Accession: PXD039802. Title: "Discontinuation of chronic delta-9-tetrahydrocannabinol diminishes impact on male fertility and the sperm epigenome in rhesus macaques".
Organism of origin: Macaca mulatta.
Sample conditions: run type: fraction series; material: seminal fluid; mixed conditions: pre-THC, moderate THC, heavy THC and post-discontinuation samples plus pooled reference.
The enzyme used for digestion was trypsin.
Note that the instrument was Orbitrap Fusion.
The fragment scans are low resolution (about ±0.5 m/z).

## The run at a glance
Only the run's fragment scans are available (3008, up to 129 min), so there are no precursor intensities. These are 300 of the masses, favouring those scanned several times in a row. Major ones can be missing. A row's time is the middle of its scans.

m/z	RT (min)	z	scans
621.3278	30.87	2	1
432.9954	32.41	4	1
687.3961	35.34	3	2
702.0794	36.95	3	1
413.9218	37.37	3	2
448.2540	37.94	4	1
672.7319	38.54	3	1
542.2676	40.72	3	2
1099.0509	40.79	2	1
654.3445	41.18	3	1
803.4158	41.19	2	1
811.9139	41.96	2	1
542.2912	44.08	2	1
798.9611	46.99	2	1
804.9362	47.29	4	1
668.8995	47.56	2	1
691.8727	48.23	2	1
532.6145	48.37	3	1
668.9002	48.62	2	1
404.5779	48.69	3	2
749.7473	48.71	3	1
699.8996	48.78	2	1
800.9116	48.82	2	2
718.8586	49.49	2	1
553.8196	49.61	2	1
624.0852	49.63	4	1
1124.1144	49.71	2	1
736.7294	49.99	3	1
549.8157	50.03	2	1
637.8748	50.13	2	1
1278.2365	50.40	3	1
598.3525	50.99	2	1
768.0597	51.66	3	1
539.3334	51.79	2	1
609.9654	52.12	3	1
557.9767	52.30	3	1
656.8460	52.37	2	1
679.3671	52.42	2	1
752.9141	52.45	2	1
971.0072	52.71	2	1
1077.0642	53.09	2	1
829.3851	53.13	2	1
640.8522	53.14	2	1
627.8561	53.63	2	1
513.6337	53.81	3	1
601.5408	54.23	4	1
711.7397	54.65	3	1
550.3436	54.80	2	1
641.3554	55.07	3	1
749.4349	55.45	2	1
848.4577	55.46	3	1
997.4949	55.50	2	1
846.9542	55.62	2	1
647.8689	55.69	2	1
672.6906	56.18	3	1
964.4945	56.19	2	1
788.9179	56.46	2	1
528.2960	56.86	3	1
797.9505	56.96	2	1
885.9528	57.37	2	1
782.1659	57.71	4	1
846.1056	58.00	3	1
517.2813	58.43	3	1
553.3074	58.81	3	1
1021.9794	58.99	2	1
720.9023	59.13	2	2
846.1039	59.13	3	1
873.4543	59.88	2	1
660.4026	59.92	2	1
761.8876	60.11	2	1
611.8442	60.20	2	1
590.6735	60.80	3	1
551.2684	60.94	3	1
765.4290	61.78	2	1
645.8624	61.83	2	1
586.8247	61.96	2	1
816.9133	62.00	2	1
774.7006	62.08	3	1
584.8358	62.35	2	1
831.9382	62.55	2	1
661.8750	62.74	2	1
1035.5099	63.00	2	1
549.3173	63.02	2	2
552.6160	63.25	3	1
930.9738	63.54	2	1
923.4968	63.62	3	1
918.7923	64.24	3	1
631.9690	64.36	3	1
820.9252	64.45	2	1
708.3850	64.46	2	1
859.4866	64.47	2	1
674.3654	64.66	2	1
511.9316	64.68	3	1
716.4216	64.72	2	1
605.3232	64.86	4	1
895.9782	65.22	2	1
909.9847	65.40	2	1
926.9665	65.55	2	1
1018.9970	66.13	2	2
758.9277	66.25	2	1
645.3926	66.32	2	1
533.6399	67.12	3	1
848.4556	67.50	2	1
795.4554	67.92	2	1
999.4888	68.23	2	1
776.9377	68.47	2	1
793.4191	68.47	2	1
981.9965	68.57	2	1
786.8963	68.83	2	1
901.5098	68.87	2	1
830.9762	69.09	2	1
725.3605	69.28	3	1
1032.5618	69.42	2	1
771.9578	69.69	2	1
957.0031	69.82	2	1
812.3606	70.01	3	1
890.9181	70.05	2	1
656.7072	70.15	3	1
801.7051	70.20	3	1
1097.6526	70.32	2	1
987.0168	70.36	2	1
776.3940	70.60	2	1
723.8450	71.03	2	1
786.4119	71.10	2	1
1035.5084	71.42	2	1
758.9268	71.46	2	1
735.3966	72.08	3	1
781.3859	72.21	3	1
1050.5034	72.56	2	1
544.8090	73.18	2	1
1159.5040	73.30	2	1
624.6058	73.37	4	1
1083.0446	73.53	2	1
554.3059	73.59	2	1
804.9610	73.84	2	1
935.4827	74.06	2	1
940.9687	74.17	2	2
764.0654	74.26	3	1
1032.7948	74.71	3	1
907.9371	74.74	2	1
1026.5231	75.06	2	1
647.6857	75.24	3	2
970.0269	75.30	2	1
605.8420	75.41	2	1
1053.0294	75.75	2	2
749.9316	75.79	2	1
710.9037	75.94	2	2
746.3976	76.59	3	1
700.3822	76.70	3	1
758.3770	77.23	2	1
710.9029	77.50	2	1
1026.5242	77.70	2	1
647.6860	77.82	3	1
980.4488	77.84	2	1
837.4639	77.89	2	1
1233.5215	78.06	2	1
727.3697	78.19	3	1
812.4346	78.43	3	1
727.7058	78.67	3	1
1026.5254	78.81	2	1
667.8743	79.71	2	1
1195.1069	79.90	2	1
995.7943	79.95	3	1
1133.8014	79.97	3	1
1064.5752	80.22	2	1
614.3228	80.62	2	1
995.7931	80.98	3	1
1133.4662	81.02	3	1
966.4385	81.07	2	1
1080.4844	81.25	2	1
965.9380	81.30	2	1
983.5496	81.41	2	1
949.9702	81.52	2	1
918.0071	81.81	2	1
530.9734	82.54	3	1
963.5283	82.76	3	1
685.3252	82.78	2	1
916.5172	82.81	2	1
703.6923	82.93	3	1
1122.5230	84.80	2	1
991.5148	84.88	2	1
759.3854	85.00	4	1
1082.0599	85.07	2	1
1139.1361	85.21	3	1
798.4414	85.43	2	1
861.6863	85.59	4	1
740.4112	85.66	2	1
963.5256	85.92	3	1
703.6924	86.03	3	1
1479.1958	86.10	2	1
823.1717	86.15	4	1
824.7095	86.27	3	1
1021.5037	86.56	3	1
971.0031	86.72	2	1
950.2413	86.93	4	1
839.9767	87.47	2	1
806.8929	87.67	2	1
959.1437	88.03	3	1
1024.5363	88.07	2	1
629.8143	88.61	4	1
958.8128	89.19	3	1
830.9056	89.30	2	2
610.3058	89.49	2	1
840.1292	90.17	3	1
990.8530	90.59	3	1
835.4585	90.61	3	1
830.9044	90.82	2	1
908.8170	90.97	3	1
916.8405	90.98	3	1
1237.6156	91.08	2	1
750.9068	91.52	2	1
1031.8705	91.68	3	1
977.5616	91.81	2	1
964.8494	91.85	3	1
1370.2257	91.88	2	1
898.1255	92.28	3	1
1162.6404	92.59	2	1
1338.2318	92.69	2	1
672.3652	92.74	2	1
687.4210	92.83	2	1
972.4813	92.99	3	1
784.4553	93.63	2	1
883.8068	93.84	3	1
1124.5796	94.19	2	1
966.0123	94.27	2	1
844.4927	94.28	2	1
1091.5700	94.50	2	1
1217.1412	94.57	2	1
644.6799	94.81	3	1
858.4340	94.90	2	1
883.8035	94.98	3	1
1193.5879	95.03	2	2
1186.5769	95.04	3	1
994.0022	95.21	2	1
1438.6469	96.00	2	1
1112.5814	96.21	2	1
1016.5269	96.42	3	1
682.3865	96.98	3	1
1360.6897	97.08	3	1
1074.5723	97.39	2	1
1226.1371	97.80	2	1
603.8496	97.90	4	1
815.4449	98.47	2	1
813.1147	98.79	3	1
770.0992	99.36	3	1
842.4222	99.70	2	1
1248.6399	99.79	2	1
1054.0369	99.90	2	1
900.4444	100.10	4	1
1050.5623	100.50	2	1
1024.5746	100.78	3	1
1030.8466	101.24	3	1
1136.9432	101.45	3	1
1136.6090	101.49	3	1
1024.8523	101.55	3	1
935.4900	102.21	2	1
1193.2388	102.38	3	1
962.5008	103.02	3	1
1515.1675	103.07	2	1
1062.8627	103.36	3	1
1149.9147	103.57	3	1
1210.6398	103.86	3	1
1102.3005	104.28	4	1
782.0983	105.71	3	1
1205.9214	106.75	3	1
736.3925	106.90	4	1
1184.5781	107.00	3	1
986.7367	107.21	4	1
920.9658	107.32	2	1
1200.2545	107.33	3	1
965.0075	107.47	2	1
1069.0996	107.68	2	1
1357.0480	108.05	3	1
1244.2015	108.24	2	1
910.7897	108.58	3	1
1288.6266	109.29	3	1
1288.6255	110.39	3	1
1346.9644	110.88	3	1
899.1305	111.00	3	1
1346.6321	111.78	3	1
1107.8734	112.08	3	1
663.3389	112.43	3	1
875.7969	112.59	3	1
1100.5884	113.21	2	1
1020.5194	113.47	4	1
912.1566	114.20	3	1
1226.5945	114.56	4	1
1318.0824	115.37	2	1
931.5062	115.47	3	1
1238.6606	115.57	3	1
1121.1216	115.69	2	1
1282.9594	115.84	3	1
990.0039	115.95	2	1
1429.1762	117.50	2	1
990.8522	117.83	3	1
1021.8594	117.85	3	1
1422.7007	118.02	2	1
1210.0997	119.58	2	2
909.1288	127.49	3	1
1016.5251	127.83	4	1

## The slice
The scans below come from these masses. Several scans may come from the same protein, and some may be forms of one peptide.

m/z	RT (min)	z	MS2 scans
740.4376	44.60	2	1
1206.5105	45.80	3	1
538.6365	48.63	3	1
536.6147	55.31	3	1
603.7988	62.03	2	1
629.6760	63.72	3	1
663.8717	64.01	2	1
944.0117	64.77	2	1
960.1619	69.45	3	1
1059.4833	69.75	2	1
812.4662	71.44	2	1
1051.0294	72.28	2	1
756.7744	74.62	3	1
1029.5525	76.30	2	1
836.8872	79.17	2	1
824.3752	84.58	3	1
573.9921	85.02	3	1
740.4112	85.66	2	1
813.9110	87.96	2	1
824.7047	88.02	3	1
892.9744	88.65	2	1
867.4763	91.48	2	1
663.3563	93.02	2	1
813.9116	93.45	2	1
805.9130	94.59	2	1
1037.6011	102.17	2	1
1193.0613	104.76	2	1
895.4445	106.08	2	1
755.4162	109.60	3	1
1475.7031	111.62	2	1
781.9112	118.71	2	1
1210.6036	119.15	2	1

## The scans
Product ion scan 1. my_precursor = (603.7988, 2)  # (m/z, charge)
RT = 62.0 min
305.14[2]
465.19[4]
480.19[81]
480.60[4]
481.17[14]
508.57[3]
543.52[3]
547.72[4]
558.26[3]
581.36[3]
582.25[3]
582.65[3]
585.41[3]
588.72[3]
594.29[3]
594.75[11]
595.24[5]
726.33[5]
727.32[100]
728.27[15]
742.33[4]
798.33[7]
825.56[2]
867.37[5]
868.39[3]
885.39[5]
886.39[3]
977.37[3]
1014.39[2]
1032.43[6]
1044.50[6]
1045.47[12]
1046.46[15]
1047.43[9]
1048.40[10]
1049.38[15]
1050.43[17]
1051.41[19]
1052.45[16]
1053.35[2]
Proposed sequence: [+304.2071]-C[+57.0215]FDASFR [99%]
Assignments:
ion	m/z
y4	480.19
y6 +FD	742.33
b1 +[+304.2071]-C[+57.0215]	465.19
b3 +FD	727.32
b4 +A	798.33
b5 +S	885.39
b6 +F	1032.43
y2-NH3	305.14
b2-H2O	594.29
b5-H2O	867.37
b6-H2O	1014.39
p-H2O 2+	594.75
b3 13C	728.27
b5 13C	886.39

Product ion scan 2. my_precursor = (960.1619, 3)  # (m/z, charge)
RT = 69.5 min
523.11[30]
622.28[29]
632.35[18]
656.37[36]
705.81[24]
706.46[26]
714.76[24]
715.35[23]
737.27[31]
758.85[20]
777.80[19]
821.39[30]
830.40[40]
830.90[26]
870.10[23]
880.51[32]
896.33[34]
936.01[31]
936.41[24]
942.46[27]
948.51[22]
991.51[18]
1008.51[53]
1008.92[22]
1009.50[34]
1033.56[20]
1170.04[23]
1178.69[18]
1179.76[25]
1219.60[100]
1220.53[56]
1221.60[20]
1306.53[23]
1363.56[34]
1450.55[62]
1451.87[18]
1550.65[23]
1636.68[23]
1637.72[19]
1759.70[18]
Proposed sequence: [+304.2071]-EVVFTQPHSVSGSPGQTVTISC[+57.0215]TR [90%]
Assignments:
ion	m/z
y4	523.11
y6 +TI	737.27
y11	1219.60
y12 +S	1306.53
y13 +G	1363.56
y14 +S	1450.55
y16 +SV	1636.68
y18 2+ +PH	936.01
b3 +[+304.2071]-EVV	632.35
b5 +FT	880.51
b6 +Q	1008.51
b8 2+ +PH	622.28
b10 2+ +SV	714.76
b11 2+ +S	758.85
b13 2+ +GS	830.40
b20 2+	1178.69
b10-H2O 2+	705.81
b12-H2O 2+	777.80
b13-H2O 2+	821.39
b14-H2O 2+	870.10
b20-NH3 2+ or b20-H2O 2+	1170.04
y11 13C	1220.53
y16 13C	1637.72

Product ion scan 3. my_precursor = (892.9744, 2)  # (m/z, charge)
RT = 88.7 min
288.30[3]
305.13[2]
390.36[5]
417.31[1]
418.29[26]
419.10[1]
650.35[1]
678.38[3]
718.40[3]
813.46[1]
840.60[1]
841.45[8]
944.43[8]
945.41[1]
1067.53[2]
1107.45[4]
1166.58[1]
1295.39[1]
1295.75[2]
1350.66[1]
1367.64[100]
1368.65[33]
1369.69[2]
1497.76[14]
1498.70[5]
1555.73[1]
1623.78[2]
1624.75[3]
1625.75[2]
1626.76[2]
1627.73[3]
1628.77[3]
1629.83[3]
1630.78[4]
Proposed sequence: [+304.2071]-IPYYPEVESDLR [99%]
Assignments:
ion	m/z
y2 +LR	288.30
y6	718.40
y8 +PE	944.43
y9 +Y	1107.45
y11 +PY	1367.64
b1 +[+304.2071]-I	418.29
b3 +PY	678.38
b4 +Y	841.45
b6 +PE	1067.53
b7 +V	1166.58
b8 +E	1295.75
b10 +SD	1497.76
a1	390.36
a4	813.46
b1 13C	419.10
y8 13C	945.41
y11 13C	1368.65
b10 13C	1498.70

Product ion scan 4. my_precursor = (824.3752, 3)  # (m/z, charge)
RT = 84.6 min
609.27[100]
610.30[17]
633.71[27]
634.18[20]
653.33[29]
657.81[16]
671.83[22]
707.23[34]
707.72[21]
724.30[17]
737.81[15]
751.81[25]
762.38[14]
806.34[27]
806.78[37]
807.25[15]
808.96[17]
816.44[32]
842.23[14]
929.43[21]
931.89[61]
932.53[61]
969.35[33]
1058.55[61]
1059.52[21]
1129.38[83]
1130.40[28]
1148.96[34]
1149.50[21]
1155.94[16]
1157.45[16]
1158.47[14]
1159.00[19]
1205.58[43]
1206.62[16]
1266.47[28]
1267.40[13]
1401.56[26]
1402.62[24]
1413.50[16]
Proposed sequence: [+304.2071]-SFNYIEFHC[+57.0215]NMDGYVDR [99%]
Assignments:
ion	m/z
y5	609.27
y6 +D	724.30
y8 +NM	969.35
y9 +C[+57.0215]	1129.38
y10 +H	1266.47
y10 2+	633.71
y11 +F	1413.50
y11 2+	707.23
b3 +[+304.2071]-SFN	653.33
b4 +Y	816.44
b5 +I	929.43
b6 +E	1058.55
b7 +F	1205.58
b8 2+ +H	671.83
b9 2+ +C[+57.0215]	751.81
b10 2+ +N	808.96
b12 2+ +MD	931.89
b16 2+	1148.96
y5 13C	610.30
b6 13C	1059.52
y9 13C	1130.40
b7 13C	1206.62
y10 13C	1267.40

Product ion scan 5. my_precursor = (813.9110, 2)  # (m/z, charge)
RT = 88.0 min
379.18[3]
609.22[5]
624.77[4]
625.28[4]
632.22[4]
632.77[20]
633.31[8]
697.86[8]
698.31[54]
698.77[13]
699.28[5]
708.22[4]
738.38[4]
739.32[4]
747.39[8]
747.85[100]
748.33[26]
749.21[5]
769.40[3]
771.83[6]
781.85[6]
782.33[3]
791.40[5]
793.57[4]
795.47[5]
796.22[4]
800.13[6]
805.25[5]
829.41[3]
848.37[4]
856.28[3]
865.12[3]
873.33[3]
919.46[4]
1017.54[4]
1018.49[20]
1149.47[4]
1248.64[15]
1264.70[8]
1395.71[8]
Proposed sequence: [+304.2071]-NLDSNAVMVM[+15.9949]VN [85%]
Assignments:
ion	m/z
y3 +M[+15.9949]VN	379.18
y5 +MV	609.22
y6 +V	708.22
b5	848.37
b6 +A	919.46
b7 +V	1018.49
b8 +M	1149.47
b9 +V	1248.64
b10 +M[+15.9949]	1395.71

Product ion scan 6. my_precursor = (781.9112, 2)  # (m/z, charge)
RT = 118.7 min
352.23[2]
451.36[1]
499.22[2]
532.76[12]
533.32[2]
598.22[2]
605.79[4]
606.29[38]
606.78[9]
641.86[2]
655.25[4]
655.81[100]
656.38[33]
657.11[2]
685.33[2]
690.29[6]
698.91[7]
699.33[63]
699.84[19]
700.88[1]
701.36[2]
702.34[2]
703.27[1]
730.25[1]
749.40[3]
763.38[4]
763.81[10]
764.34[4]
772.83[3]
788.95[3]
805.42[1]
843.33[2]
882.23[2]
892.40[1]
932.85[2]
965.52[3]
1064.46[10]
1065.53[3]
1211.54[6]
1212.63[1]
Proposed sequence: [+304.2071]-EC[+57.0215]SINGM[+15.9949]K[+304.2071] [20%] / [+304.2071]-EVESGEEPARR [10%]
Different peptides fit this precursor.
Assignments (best match):
ion	m/z
y1 +K[+304.2071]	451.36
y3 +GM[+15.9949]	655.81
b6	965.52
p-H2O 2+	772.83

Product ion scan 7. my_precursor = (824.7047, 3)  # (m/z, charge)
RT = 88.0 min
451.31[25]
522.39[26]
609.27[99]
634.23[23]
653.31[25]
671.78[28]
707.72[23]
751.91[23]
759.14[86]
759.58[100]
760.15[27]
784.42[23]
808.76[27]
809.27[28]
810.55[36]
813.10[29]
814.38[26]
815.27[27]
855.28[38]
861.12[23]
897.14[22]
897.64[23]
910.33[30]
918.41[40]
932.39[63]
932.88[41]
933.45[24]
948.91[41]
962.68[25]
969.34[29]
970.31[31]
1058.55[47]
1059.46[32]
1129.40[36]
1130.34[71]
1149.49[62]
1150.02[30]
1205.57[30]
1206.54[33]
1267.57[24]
Compared with scan 4, this peptide measures about 0.99 Da heavier. The peaks in common include scan 4's b6, b7, b8 2+, b9 2+, b10 2+, b12 2+, y5 and y11 2+.
Proposed sequence: [+304.2071]-SFNYIEFHC[+57.0215]N[+0.9840]MDGYVDR [98%]
Assignments:
ion	m/z
y5	609.27
y7 +MD	855.28
y8 +N[+0.9840]	970.31
y9 +C[+57.0215]	1130.34
y10 +H	1267.57
y10 2+	634.23
y11 2+ +F	707.72
y14 2+ +YIE	910.33
b3 +[+304.2071]-SFN	653.31
b6 +YIE	1058.55
b7 +F	1205.57
b8 2+ +H	671.78
b9 2+ +C[+57.0215]	751.91
b10 2+ +N[+0.9840]	809.27
b12 2+ +MD	932.39
b16 2+	1149.49
b6 13C	1059.46

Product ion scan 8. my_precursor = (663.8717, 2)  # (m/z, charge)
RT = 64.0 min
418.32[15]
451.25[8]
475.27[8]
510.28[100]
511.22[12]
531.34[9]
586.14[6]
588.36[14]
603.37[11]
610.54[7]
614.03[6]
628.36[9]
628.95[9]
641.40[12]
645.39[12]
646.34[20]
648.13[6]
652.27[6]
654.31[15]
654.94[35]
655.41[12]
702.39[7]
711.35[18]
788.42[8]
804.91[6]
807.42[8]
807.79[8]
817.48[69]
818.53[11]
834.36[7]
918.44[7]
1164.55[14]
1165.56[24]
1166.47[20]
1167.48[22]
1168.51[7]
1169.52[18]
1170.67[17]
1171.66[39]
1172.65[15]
Proposed sequence: [+304.2071]-GLQVDTFSR [98%]
Assignments:
ion	m/z
y4	510.28
b2 +[+304.2071]-GL	475.27
b3 +Q	603.37
b4 +V	702.39
b5 +D	817.48
b6 +T	918.44
y7-H2O	834.36
p-H2O 2+	654.94
y4 13C	511.22
b5 13C	818.53

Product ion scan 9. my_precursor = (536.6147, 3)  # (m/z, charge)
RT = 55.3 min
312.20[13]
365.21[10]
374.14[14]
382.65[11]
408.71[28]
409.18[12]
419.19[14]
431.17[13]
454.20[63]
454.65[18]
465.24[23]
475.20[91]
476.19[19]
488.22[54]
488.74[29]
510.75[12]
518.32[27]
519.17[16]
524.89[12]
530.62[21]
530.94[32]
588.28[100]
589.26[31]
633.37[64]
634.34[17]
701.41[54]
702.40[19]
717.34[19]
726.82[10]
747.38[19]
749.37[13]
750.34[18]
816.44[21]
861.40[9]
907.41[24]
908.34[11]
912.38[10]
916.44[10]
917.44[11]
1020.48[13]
Proposed sequence: [+304.2071]-NVDNC[+57.0215]LLYHR [99%]
Assignments:
ion	m/z
y2 +HR	312.20
y3 +Y	475.20
y4 +L	588.28
y5 +L	701.41
y6 +C[+57.0215]	861.40
y6 2+	431.17
y7 2+ +N	488.22
b1 +[+304.2071]-N	419.19
b2 +V	518.32
b3 +D	633.37
b4 +N	747.38
b5 +C[+57.0215]	907.41
b5 2+	454.20
b6 +L	1020.48
b6 2+	510.75
b9 2+ +LYH	717.34
p-H2O 3+	530.94
y3 13C	476.19
y4 13C	589.26
b3 13C	634.34
y5 13C	702.40
b5 13C	908.34

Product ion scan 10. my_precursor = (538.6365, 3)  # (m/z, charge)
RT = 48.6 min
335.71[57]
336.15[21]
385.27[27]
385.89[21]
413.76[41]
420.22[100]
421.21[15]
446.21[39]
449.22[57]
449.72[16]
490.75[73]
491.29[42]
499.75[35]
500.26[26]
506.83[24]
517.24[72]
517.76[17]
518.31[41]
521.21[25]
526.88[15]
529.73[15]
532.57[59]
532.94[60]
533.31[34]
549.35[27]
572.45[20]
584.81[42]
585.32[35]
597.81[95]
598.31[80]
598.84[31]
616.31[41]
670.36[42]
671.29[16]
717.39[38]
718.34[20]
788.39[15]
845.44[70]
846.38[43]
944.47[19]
Proposed sequence: [+304.2071]-DLHVGATVAPSSR [99%]
Assignments:
ion	m/z
y4	446.21
y5 +A	517.24
y6 +V	616.31
y7 +T	717.39
y8 +A	788.39
y9 +G	845.44
y10 +V	944.47
y12 2+ +LH	597.81
b1 +[+304.2071]-D	420.22
b2 +L	533.31
b3 +H	670.36
b3 2+	335.71
b4 2+ +V	385.27
b5 2+ +G	413.76
b6 2+ +A	449.22
b7 2+ +T	499.75
b8 2+ +V	549.35
b9 2+ +A	584.81
p-H2O 3+	532.94
b1 13C	421.21
b3 13C	671.29
y7 13C	718.34
y9 13C	846.38

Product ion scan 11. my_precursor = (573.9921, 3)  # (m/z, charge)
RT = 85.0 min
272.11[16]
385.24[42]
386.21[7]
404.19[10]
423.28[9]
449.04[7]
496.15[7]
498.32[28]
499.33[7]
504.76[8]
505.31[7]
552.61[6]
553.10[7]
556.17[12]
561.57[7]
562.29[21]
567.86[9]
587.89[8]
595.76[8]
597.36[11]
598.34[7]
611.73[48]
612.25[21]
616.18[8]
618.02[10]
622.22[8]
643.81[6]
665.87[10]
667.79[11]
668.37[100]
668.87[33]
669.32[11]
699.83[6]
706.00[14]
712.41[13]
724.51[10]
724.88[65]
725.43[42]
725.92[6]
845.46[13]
Proposed sequence: [+304.2071]-VPSEGAYDVILPR [99%]
Assignments:
ion	m/z
y2 +PR	272.11
y3 +L	385.24
y4 +I	498.32
y5 +V	597.36
y6 +D	712.41
b1 +[+304.2071]-V	404.19
b6	845.46
b6 2+	423.28
b7 2+ +Y	504.76
b8 2+ +D	562.29
b9 2+ +V	611.73
b10 2+ +I	668.37
b11 2+ +L	724.88
y3 13C	386.21
y4 13C	499.33

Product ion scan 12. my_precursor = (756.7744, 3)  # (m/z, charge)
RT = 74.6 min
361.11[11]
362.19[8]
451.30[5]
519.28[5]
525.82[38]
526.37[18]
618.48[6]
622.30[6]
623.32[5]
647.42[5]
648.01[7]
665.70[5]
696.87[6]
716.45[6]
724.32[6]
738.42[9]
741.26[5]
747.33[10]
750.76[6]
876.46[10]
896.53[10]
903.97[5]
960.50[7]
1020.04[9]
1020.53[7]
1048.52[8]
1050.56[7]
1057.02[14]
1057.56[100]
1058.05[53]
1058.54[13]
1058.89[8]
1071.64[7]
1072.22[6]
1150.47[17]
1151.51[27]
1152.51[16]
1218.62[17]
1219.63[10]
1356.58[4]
Proposed sequence: [+304.2071]-TIVEEVQDGK[+304.2071]VISSR [99%]
Assignments:
ion	m/z
y7	1050.56
y7 2+	525.82
y9 2+ +QD	647.42
y10 2+ +V	696.87
b2 +[+304.2071]-TI	519.28
b3 +V	618.48
b4 +E	747.33
b5 +E	876.46
b8 +VQD	1218.62
b11 2+ +GK[+304.2071]V	903.97
b12 2+ +I	960.50
p-H2O 3+	750.76
b8 13C	1219.63

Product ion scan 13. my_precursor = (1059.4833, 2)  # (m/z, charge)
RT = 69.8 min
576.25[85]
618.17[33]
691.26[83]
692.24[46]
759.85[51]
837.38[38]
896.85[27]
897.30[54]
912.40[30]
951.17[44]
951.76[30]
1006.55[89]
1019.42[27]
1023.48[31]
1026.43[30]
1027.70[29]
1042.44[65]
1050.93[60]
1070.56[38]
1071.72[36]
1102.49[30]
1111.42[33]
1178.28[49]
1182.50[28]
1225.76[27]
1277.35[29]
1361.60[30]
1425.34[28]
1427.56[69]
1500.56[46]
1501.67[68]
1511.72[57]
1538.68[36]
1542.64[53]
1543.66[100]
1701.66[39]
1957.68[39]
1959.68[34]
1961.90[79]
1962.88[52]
Proposed sequence: [+304.2071]-LEASLC[+57.0215]SC[+57.0215]SDDC[+57.0215]LQR [90%]
Assignments:
ion	m/z
y4	576.25
y5 +D	691.26
y12	1500.56
b10	1427.56
b11 +D	1542.64
p-H2O 2+	1050.93
y5 13C	692.24

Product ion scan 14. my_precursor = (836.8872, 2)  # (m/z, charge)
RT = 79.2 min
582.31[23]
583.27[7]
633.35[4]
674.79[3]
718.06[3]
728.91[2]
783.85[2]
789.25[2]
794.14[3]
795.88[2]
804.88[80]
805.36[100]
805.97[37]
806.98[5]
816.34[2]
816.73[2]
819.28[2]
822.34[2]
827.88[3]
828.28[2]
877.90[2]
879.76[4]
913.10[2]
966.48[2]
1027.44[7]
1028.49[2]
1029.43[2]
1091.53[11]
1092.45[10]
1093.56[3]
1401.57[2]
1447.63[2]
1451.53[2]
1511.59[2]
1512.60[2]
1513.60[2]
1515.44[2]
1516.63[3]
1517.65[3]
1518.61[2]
Proposed sequence: [+304.2071]-M[+15.9949]EYMTDYFPR [90%]
Assignments:
ion	m/z
y4	582.31
b6	1091.53
b8 +YF	1401.57
p-H2O 2+	827.88
y4 13C	583.27

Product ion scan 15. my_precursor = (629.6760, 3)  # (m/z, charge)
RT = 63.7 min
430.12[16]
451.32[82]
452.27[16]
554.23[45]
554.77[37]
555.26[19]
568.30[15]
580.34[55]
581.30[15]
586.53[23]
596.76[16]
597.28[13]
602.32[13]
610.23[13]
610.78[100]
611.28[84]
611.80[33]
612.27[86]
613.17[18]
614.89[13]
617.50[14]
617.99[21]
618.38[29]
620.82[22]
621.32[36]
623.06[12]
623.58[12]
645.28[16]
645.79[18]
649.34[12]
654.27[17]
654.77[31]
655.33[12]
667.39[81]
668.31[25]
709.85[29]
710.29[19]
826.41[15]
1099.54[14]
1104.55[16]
Proposed sequence: [+304.2071]-M[+15.9949]QQVENGLSEK[+304.2071] [90%]
Assignments:
ion	m/z
y1 +K[+304.2071]	451.32
y3 +SE	667.39
b7 2+	554.23
b8 2+ +L	610.78
y3-H2O	649.34
y2 or b2	580.34
b9-H2O 2+ or y9-H2O 2+	645.28
y9 2+ or b9 2+	654.27
y3 13C	668.31

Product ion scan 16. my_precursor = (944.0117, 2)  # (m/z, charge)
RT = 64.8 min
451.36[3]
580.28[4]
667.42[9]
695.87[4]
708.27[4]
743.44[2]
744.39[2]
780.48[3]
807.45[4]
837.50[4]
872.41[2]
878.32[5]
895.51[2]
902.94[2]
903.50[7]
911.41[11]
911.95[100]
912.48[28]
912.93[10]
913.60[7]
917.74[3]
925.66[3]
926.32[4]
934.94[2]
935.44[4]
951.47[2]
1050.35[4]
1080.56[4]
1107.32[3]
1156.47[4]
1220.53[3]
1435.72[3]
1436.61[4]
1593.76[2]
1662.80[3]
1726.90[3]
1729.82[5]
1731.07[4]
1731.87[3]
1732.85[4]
Proposed sequence: [+304.2071]-M[+15.9949]QQVENGLSEK[+304.2071] [99%]
Assignments:
ion	m/z
y1 +K[+304.2071]	451.36
y3 +SE	667.42
y4 +L	780.48
y5 +G	837.50
y6 +N	951.47
y7 +E	1080.56
y10 +QQV	1435.72
b3 +[+304.2071]-M[+15.9949]QQ	708.27
b4 +V	807.45
b6 +EN	1050.35
b8 +GL	1220.53
b10 +SE	1436.61
p-H2O 2+	934.94

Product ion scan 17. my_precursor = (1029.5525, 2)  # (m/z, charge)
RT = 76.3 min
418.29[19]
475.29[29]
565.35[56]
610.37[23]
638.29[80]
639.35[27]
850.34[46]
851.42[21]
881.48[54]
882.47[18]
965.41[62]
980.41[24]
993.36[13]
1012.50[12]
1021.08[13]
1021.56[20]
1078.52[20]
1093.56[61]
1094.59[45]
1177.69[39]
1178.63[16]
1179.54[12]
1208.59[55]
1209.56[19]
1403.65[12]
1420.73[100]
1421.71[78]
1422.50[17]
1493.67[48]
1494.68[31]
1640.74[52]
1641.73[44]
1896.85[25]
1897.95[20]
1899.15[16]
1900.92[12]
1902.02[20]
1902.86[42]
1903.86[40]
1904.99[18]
Proposed sequence: [+304.2071]-IGYPDDIVSNDNK[+304.2071] [99%]
Assignments:
ion	m/z
y2 +NK[+304.2071]	565.35
y5 +SND	881.48
y6 +V	980.41
y7 +I	1093.56
y8 +D	1208.59
y10 +PD	1420.73
y12 +GY	1640.74
b1 +[+304.2071]-I	418.29
b2 +G	475.29
b3 +Y	638.29
b5 +PD	850.34
b6 +D	965.41
b7 +I	1078.52
b8 +V	1177.69
b11 +SND	1493.67
y10-NH3	1403.65
a3	610.37
b3 13C	639.35
b5 13C	851.42
y5 13C	882.47
y7 13C	1094.59
b8 13C	1178.63
y8 13C	1209.56
y10 13C	1421.71
b11 13C	1494.68
y12 13C	1641.73

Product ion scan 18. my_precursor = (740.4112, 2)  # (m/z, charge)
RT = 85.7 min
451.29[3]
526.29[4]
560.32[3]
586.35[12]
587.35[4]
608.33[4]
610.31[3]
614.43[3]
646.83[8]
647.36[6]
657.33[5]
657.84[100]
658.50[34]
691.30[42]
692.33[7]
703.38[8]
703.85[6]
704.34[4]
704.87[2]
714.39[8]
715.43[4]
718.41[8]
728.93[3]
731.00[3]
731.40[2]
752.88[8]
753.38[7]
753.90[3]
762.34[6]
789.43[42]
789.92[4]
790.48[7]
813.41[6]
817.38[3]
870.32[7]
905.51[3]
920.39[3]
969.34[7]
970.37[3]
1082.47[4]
Proposed sequence: [+304.2071]-ALASAAPSQNVF [75%]
Assignments:
ion	m/z
y6	691.30
y7 +A	762.34
y9 +SA	920.39
b3 +[+304.2071]-ALA	560.32
b4 +S	647.36
b5 +A	718.41
b6 +A	789.43
p-H2O 2+	731.40
y6 13C	692.33

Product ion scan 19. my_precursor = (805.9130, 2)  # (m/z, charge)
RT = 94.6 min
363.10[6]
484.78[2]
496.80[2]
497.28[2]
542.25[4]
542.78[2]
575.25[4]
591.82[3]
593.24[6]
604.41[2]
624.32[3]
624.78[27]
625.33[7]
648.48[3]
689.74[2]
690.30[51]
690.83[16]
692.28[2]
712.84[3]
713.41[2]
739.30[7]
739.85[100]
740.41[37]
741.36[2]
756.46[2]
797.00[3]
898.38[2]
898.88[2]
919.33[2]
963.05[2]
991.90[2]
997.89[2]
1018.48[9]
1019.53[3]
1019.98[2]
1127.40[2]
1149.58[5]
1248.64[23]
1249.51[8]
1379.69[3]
Relative to scan 5, the neutral mass is about 16.00 Da lighter. Shared peaks include that scan's b7, b8 and b9. Shifted by that mass: that scan's b10 to 1379.69, y3 to 363.10, y5 to 593.24.
Proposed sequence: [+304.2071]-NLDSNAVMVMVN [90%]
Assignments:
ion	m/z
y3 +MVN	363.10
y5 +MV	593.24
b7	1018.48
b8 +M	1149.58
b9 +V	1248.64
b10 +M	1379.69
y5-H2O	575.25
p-H2O 2+	797.00
b7 13C	1019.53
b9 13C	1249.51

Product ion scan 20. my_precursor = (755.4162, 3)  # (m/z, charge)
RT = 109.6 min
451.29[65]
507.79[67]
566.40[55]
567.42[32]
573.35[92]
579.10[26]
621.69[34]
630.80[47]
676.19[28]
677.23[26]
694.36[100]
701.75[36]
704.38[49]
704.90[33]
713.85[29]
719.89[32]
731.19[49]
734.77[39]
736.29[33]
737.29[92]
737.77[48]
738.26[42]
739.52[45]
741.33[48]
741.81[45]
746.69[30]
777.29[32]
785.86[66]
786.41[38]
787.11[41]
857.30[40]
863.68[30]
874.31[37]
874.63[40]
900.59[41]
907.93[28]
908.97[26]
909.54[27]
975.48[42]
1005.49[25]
Proposed sequence: [+304.2071]-DVELLTGLDFYQDK[+304.2071] [90%]
Assignments:
ion	m/z
y1 +K[+304.2071]	451.29
y2 +D	566.40
y3 +Q	694.36
y4 +Y	857.30
b5	874.63
b6 +T	975.48
b8 2+ +GL	573.35
b9 2+ +D	630.80
b10 2+ +F	704.38
b11 2+ +Y	785.86
b13 2+ +QD	907.93

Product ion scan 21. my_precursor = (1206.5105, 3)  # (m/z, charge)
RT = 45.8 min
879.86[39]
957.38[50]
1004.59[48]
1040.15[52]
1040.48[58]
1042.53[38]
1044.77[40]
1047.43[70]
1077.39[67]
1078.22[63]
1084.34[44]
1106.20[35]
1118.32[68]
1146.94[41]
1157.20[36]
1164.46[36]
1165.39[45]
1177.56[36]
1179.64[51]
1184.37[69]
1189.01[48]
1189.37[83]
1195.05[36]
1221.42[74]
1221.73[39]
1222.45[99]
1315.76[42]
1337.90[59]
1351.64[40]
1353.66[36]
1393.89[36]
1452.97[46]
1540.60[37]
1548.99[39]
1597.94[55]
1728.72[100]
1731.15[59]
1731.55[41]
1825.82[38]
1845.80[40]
Proposed sequence: [+304.2071]-GSYGSGGSSYGSGGGSYGSGGGGGGHGSYGSGSSSGGYR isolated at M+1 [40%]
Assignments:
ion	m/z
y11	1077.39
y12 +S	1164.46
y13 +G	1221.42
y23 2+	1004.59
b8	957.38
b12	1351.64
b22 2+	1044.77
b32 2+	1452.97

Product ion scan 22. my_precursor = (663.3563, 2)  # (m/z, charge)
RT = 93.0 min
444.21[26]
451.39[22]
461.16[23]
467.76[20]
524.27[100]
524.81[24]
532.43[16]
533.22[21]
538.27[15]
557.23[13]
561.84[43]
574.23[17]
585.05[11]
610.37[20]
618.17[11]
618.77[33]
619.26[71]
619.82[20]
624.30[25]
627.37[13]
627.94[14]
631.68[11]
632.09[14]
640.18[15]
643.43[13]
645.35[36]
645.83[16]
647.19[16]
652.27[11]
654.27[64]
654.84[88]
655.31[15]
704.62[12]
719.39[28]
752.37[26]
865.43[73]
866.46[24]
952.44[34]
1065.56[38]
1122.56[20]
Proposed sequence: [+304.2071]-DGFQLSLGNA [99%]
Assignments:
ion	m/z
y5	461.16
y6 +L	574.23
b3 +[+304.2071]-DGF	624.30
b4 +Q	752.37
b5 +L	865.43
b6 +S	952.44
b7 +L	1065.56
b8 +G	1122.56
y5-NH3	444.21
y6-NH3	557.23
p-H2O 2+	654.27
b5 13C	866.46

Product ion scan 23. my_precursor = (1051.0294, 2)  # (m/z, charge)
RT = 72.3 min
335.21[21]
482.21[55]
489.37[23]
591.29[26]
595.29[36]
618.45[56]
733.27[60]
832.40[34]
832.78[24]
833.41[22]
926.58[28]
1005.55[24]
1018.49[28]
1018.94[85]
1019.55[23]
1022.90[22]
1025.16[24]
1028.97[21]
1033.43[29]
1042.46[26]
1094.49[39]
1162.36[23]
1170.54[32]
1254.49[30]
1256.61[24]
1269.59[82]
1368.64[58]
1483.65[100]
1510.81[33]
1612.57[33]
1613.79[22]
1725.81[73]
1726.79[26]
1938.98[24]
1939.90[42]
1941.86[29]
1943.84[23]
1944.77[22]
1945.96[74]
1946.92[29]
Proposed sequence: [+304.2071]-AIETQC[+57.0215]YVVAAAQC[+57.0215]GR [99%]
Assignments:
ion	m/z
y5	591.29
y7 +AA	733.27
y8 +V	832.40
y10 +YV	1094.49
y11 +C[+57.0215]	1254.49
y13 +TQ	1483.65
y14 +E	1612.57
y15 +I	1725.81
b2 +[+304.2071]-AI	489.37
b3 +E	618.45
b7	1170.54
b8 +V	1269.59
b9 +V	1368.64
b11 +AA	1510.81
y15 13C	1726.79

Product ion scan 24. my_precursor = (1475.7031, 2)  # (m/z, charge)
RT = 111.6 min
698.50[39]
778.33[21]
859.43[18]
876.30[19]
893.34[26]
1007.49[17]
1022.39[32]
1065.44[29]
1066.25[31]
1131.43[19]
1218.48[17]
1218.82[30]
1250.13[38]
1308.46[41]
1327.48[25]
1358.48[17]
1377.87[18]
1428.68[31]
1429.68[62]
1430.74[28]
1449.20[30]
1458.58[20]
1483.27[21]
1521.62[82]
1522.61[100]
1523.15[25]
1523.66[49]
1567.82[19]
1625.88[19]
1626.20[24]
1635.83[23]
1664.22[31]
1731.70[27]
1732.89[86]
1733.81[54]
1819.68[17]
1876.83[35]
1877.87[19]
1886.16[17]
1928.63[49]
Proposed sequence: [+304.2071]-YTFC[+57.0215]PTGSPIPVMEGDDDIEVFR isolated at M+1 [90%]
Assignments:
ion	m/z
y6	778.33
y7 +D	893.34
y9 +GD	1065.44
y13	1521.62
y15 +PI	1731.70
b4	876.30
b7 +PTG	1131.43
b8 +S	1218.48
b10 +PI	1428.68
y11-NH3	1308.46

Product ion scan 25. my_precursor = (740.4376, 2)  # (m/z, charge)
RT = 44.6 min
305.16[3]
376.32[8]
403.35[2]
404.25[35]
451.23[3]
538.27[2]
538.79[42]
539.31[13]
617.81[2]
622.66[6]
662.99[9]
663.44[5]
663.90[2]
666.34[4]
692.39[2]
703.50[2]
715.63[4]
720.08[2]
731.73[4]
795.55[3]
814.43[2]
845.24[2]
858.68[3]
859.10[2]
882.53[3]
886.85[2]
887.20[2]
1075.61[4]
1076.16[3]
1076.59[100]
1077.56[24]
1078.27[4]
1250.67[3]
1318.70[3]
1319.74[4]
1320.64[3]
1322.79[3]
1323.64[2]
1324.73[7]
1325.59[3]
Proposed sequence: [+304.2071]-VPPSESQK[+304.2071] [99%]
Assignments:
ion	m/z
y1 +K[+304.2071]	451.23
y3 +SQ	666.34
y4 +E	795.55
y5 +S	882.53
y7 +PP	1076.59
y7 2+	538.79
b1 +[+304.2071]-V	404.25
b5	814.43
a1	376.32
y7 13C	1077.56

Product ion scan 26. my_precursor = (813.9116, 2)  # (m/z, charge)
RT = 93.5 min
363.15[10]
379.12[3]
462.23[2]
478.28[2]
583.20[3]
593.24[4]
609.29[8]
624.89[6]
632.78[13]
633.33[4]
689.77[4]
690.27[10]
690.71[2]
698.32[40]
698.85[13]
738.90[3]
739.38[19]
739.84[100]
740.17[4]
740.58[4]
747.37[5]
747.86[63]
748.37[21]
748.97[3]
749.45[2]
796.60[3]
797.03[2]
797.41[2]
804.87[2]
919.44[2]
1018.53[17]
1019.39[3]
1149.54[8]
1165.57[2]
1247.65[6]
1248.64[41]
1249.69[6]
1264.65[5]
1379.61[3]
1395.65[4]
The same precursor as scan 5, but 5 min later. A modification may sit on another residue here, which would move the fragments between the two sites. The peaks in common include scan 5's b6, b7, b10 and y5.
Proposed sequence: [+304.2071]-NLDSNAVM[+15.9949]VMVN [75%] / [+304.2071]-NLDSNAVMVM[+15.9949]VN [15%]
These differ only in where the modification sits.
Assignments (best match):
ion	m/z
y3 +MVN	363.15
y4 +V	462.23
y5 +M[+15.9949]	609.29
b6	919.44
b7 +V	1018.53
b8 +M[+15.9949]	1165.57
b9 +V	1264.65
b10 +M	1395.65
y6-H2O	690.27
b9-NH3	1247.65
p-H2O 2+	804.87
b7 13C	1019.39

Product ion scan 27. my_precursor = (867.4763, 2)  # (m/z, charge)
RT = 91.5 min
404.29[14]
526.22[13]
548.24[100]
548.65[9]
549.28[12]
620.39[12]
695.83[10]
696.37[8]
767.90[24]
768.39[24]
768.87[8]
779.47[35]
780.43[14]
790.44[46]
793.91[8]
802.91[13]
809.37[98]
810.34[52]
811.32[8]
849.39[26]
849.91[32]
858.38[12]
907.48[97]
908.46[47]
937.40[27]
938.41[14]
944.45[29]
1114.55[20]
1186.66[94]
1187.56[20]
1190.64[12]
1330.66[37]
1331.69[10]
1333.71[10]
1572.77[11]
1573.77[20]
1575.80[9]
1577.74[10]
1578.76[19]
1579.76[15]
Proposed sequence: [+304.2071]-VSEGLPALDFPRE [99%]
Assignments:
ion	m/z
y4	548.24
y8	944.45
y10 +GL	1114.55
y12 +SE	1330.66
b1 +[+304.2071]-V	404.29
b3 +SE	620.39
b5 +GL	790.44
b9	1186.66
b10 +F	1333.71
b12 2+ +PR	793.91
p-H2O 2+	858.38
b9 13C	1187.56
y12 13C	1331.69

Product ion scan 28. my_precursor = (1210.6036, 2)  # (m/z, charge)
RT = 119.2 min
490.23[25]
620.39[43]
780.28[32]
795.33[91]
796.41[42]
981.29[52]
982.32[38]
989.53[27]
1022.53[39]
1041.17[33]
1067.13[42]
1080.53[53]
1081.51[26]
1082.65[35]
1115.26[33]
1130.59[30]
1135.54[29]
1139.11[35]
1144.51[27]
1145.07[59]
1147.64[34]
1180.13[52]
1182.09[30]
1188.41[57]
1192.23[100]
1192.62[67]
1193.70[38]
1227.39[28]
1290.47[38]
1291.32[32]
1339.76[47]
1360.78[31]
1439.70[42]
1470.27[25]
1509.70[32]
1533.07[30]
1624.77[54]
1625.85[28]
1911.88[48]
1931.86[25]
Proposed sequence: no confident match

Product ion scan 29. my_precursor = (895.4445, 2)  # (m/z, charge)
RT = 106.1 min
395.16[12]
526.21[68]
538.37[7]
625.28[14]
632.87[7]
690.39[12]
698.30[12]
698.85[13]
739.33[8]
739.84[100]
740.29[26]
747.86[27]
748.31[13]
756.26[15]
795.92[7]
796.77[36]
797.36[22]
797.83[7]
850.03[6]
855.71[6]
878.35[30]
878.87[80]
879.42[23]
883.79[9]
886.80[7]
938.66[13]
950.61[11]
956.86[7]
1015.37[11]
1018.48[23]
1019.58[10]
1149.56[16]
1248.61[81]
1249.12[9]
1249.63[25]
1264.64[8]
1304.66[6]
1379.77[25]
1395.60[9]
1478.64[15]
Proposed sequence: [+304.2071]-NLDSNAVM[+15.9949]VMVNY [35%] / [+304.2071]-NLDSNAVMVM[+15.9949]VNY [30%]
These differ only in where the modification sits.
Assignments (best match):
ion	m/z
y3 +VNY	395.16
y4 +M	526.21
y5 +V	625.28
b7	1018.48
b9 +M[+15.9949]V	1264.64
b10 +M	1395.60
b7 13C	1019.58

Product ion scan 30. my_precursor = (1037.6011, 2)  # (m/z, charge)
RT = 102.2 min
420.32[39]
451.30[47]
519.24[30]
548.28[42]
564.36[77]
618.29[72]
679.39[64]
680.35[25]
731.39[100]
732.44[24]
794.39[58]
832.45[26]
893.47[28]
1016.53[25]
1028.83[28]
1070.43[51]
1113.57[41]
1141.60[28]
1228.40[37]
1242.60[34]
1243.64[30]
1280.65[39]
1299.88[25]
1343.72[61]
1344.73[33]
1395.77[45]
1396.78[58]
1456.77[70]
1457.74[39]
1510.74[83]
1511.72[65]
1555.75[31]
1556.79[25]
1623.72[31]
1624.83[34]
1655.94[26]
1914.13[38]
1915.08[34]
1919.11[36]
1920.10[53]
Proposed sequence: [+304.2071]-DVVLTTTFVDDIK[+304.2071] [99%]
Assignments:
ion	m/z
y1 +K[+304.2071]	451.30
y2 +I	564.36
y3 +D	679.39
y4 +D	794.39
y5 +V	893.47
y7 +TF	1141.60
y8 +T	1242.60
y9 +T	1343.72
y10 +L	1456.77
y11 +V	1555.75
b1 +[+304.2071]-D	420.32
b2 +V	519.24
b3 +V	618.29
b4 +L	731.39
b5 +T	832.45
b9	1280.65
b10 +D	1395.77
b11 +D	1510.74
b12 +I	1623.72
b7-H2O	1016.53
p-H2O 2+	1028.83
y3 13C	680.35
b4 13C	732.44
y8 13C	1243.64
y9 13C	1344.73
y10 13C	1457.74
b11 13C	1511.72
y11 13C	1556.79
b12 13C	1624.83

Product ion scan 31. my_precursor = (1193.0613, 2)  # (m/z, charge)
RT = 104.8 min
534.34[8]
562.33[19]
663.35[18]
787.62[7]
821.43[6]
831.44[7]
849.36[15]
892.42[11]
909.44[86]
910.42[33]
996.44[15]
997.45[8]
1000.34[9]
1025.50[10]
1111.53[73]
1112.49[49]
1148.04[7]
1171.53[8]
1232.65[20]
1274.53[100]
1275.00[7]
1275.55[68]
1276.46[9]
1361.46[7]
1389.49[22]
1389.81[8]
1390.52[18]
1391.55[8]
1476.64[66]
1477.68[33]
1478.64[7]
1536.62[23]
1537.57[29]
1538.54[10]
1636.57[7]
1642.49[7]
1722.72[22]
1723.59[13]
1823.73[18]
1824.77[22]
Proposed sequence: [+304.2071]-GAETWFDSYDC[+57.0215]SQFVLR [99%]
Assignments:
ion	m/z
y7	909.44
y10 +SYD	1274.53
y11 +D	1389.49
y12 +F	1536.62
y13 +W	1722.72
y14 +T	1823.73
b3 +[+304.2071]-GAE	562.33
b4 +T	663.35
b5 +W	849.36
b6 +F	996.44
b7 +D	1111.53
b9 +SY	1361.46
b10 +D	1476.64
b11 +C[+57.0215]	1636.57
y7-NH3	892.42
b5-H2O	831.44
a5	821.43
y4 or a3	534.34
y7 13C	910.42
b6 13C	997.45
b7 13C	1112.49
b10 13C	1477.68
y14 13C	1824.77

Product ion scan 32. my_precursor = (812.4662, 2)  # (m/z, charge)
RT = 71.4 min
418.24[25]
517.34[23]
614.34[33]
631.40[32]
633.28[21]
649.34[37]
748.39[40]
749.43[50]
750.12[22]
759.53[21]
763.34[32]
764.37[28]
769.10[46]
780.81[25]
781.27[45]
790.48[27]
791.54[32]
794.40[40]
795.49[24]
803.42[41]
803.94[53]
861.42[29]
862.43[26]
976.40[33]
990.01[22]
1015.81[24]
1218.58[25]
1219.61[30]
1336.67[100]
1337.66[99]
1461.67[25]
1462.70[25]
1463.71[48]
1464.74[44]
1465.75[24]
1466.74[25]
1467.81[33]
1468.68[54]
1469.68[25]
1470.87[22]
Proposed sequence: [+304.2071]-TGSVVLTASTDLR [90%]
Assignments:
ion	m/z
y7	763.34
y12	1218.58
b4	649.34
b5 +V	748.39
b6 +L	861.42
b11	1336.67
b4-H2O	631.40
p-H2O 2+	803.42
b11 13C	1337.66

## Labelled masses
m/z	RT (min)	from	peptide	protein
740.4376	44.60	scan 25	[+304.2071]-VPPSESQK[+304.2071]	Ectonucleotide pyrophosphatase/phosphodiesterase family member 3 (G7MQD3)
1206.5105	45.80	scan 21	[+304.2071]-GSYGSGGSSYGSGGGSYGSGGGGGGHGSYGSGSSSGGYR isolated at M+1 (only a guess)	KRT1 of Homo sapiens (or a close relative), a contaminant, if the peptide is right
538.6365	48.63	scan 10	[+304.2071]-DLHVGATVAPSSR	SERPINA5
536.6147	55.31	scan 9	[+304.2071]-NVDNC[+57.0215]LLYHR	Ectonucleotide pyrophosphatase/phosphodiesterase family member 3 (G7MQD3)
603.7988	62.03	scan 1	[+304.2071]-C[+57.0215]FDASFR	Ectonucleotide pyrophosphatase/phosphodiesterase family member 3 (G7MQD3)
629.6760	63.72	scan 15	[+304.2071]-M[+15.9949]QQVENGLSEK[+304.2071]	SERPINA5
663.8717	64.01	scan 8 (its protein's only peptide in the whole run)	[+304.2071]-GLQVDTFSR	SERPINA12 (rests on one peptide)
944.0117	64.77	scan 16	[+304.2071]-M[+15.9949]QQVENGLSEK[+304.2071]	SERPINA5
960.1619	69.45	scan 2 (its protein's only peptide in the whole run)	[+304.2071]-EVVFTQPHSVSGSPGQTVTISC[+57.0215]TR	Anti-quaternary epitope monoclonal antibody light chain (F1D891) (rests on one peptide)
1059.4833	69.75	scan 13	[+304.2071]-LEASLC[+57.0215]SC[+57.0215]SDDC[+57.0215]LQR	Ectonucleotide pyrophosphatase/phosphodiesterase family member 3 (G7MQD3)
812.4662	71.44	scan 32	[+304.2071]-TGSVVLTASTDLR	ARRDC1
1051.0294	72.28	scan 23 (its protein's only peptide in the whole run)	[+304.2071]-AIETQC[+57.0215]YVVAAAQC[+57.0215]GR	NIT1 (rests on one peptide)
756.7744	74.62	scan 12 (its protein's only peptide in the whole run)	[+304.2071]-TIVEEVQDGK[+304.2071]VISSR	KRT17 (or a close relative) (rests on one peptide)
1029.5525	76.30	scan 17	[+304.2071]-IGYPDDIVSNDNK[+304.2071]	MME
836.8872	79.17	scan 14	[+304.2071]-M[+15.9949]EYMTDYFPR	Ectonucleotide pyrophosphatase/phosphodiesterase family member 3 (G7MQD3)
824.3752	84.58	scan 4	[+304.2071]-SFNYIEFHC[+57.0215]NMDGYVDR	EDDM3B
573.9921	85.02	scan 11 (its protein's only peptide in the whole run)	[+304.2071]-VPSEGAYDVILPR	GPRC5C (rests on one peptide)
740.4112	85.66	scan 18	[+304.2071]-ALASAAPSQNVF (uncertain)	SERPINA5, if the peptide is right
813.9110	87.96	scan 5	[+304.2071]-NLDSNAVMVM[+15.9949]VN	SERPINA5
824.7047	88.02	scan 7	[+304.2071]-SFNYIEFHC[+57.0215]N[+0.9840]MDGYVDR	EDDM3B
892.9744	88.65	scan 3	[+304.2071]-IPYYPEVESDLR	SPAG11B
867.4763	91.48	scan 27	[+304.2071]-VSEGLPALDFPRE	Complement component C9 (F7GRY2)
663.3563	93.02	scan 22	[+304.2071]-DGFQLSLGNA	SERPINA5
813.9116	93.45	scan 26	[+304.2071]-NLDSNAVM[+15.9949]VMVN (site uncertain)	SERPINA5
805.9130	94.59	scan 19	[+304.2071]-NLDSNAVMVMVN	SERPINA5
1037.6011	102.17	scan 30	[+304.2071]-DVVLTTTFVDDIK[+304.2071]	Complement component C9 (F7GRY2)
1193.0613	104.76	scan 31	[+304.2071]-GAETWFDSYDC[+57.0215]SQFVLR	CLN5
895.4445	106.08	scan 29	[+304.2071]-NLDSNAVM[+15.9949]VMVNY (only a guess)	SERPINA5, if the peptide is right
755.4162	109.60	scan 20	[+304.2071]-DVELLTGLDFYQDK[+304.2071]	Ectonucleotide pyrophosphatase/phosphodiesterase family member 3 (G7MQD3)
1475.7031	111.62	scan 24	[+304.2071]-YTFC[+57.0215]PTGSPIPVMEGDDDIEVFR isolated at M+1	CLN5
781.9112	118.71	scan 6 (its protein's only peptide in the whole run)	[+304.2071]-EC[+57.0215]SINGM[+15.9949]K[+304.2071] (only a guess)	ATP11B, if the peptide is right (rests on one peptide)
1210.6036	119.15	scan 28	no label	-

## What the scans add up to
- Scans 1, 9, 13, 14, 20 and 25: 6 peptides of Ectonucleotide pyrophosphatase/phosphodiesterase family member 3 (EGK_15350, G7MQD3). These scans cover residues 58-64, 108-122, 383-392, 618-627, 670-677 and 840-853 of its 874 residues.
- Scans 5, 10, 15, 16, 19, 22 and 26: 4 peptides of Serpin family A member 5 (SERPINA5, A0A5F8AF89). These scans cover residues 136-148, 226-235, 293-304 and 378-388 of its 1039 residues. Scans 18 and 29 may belong here too.
- Scans 24 and 31: 2 peptides of Bis(monoacylglycero)phosphate synthase CLN5 (CLN5, A0A5F7ZD13). These scans cover residues 94-116 and 241-257 of its 378 residues.
- Scans 27 and 30: 2 peptides of Complement component C9 (C9, F7GRY2). These scans cover residues 314-326 and 548-560 of its 561 residues.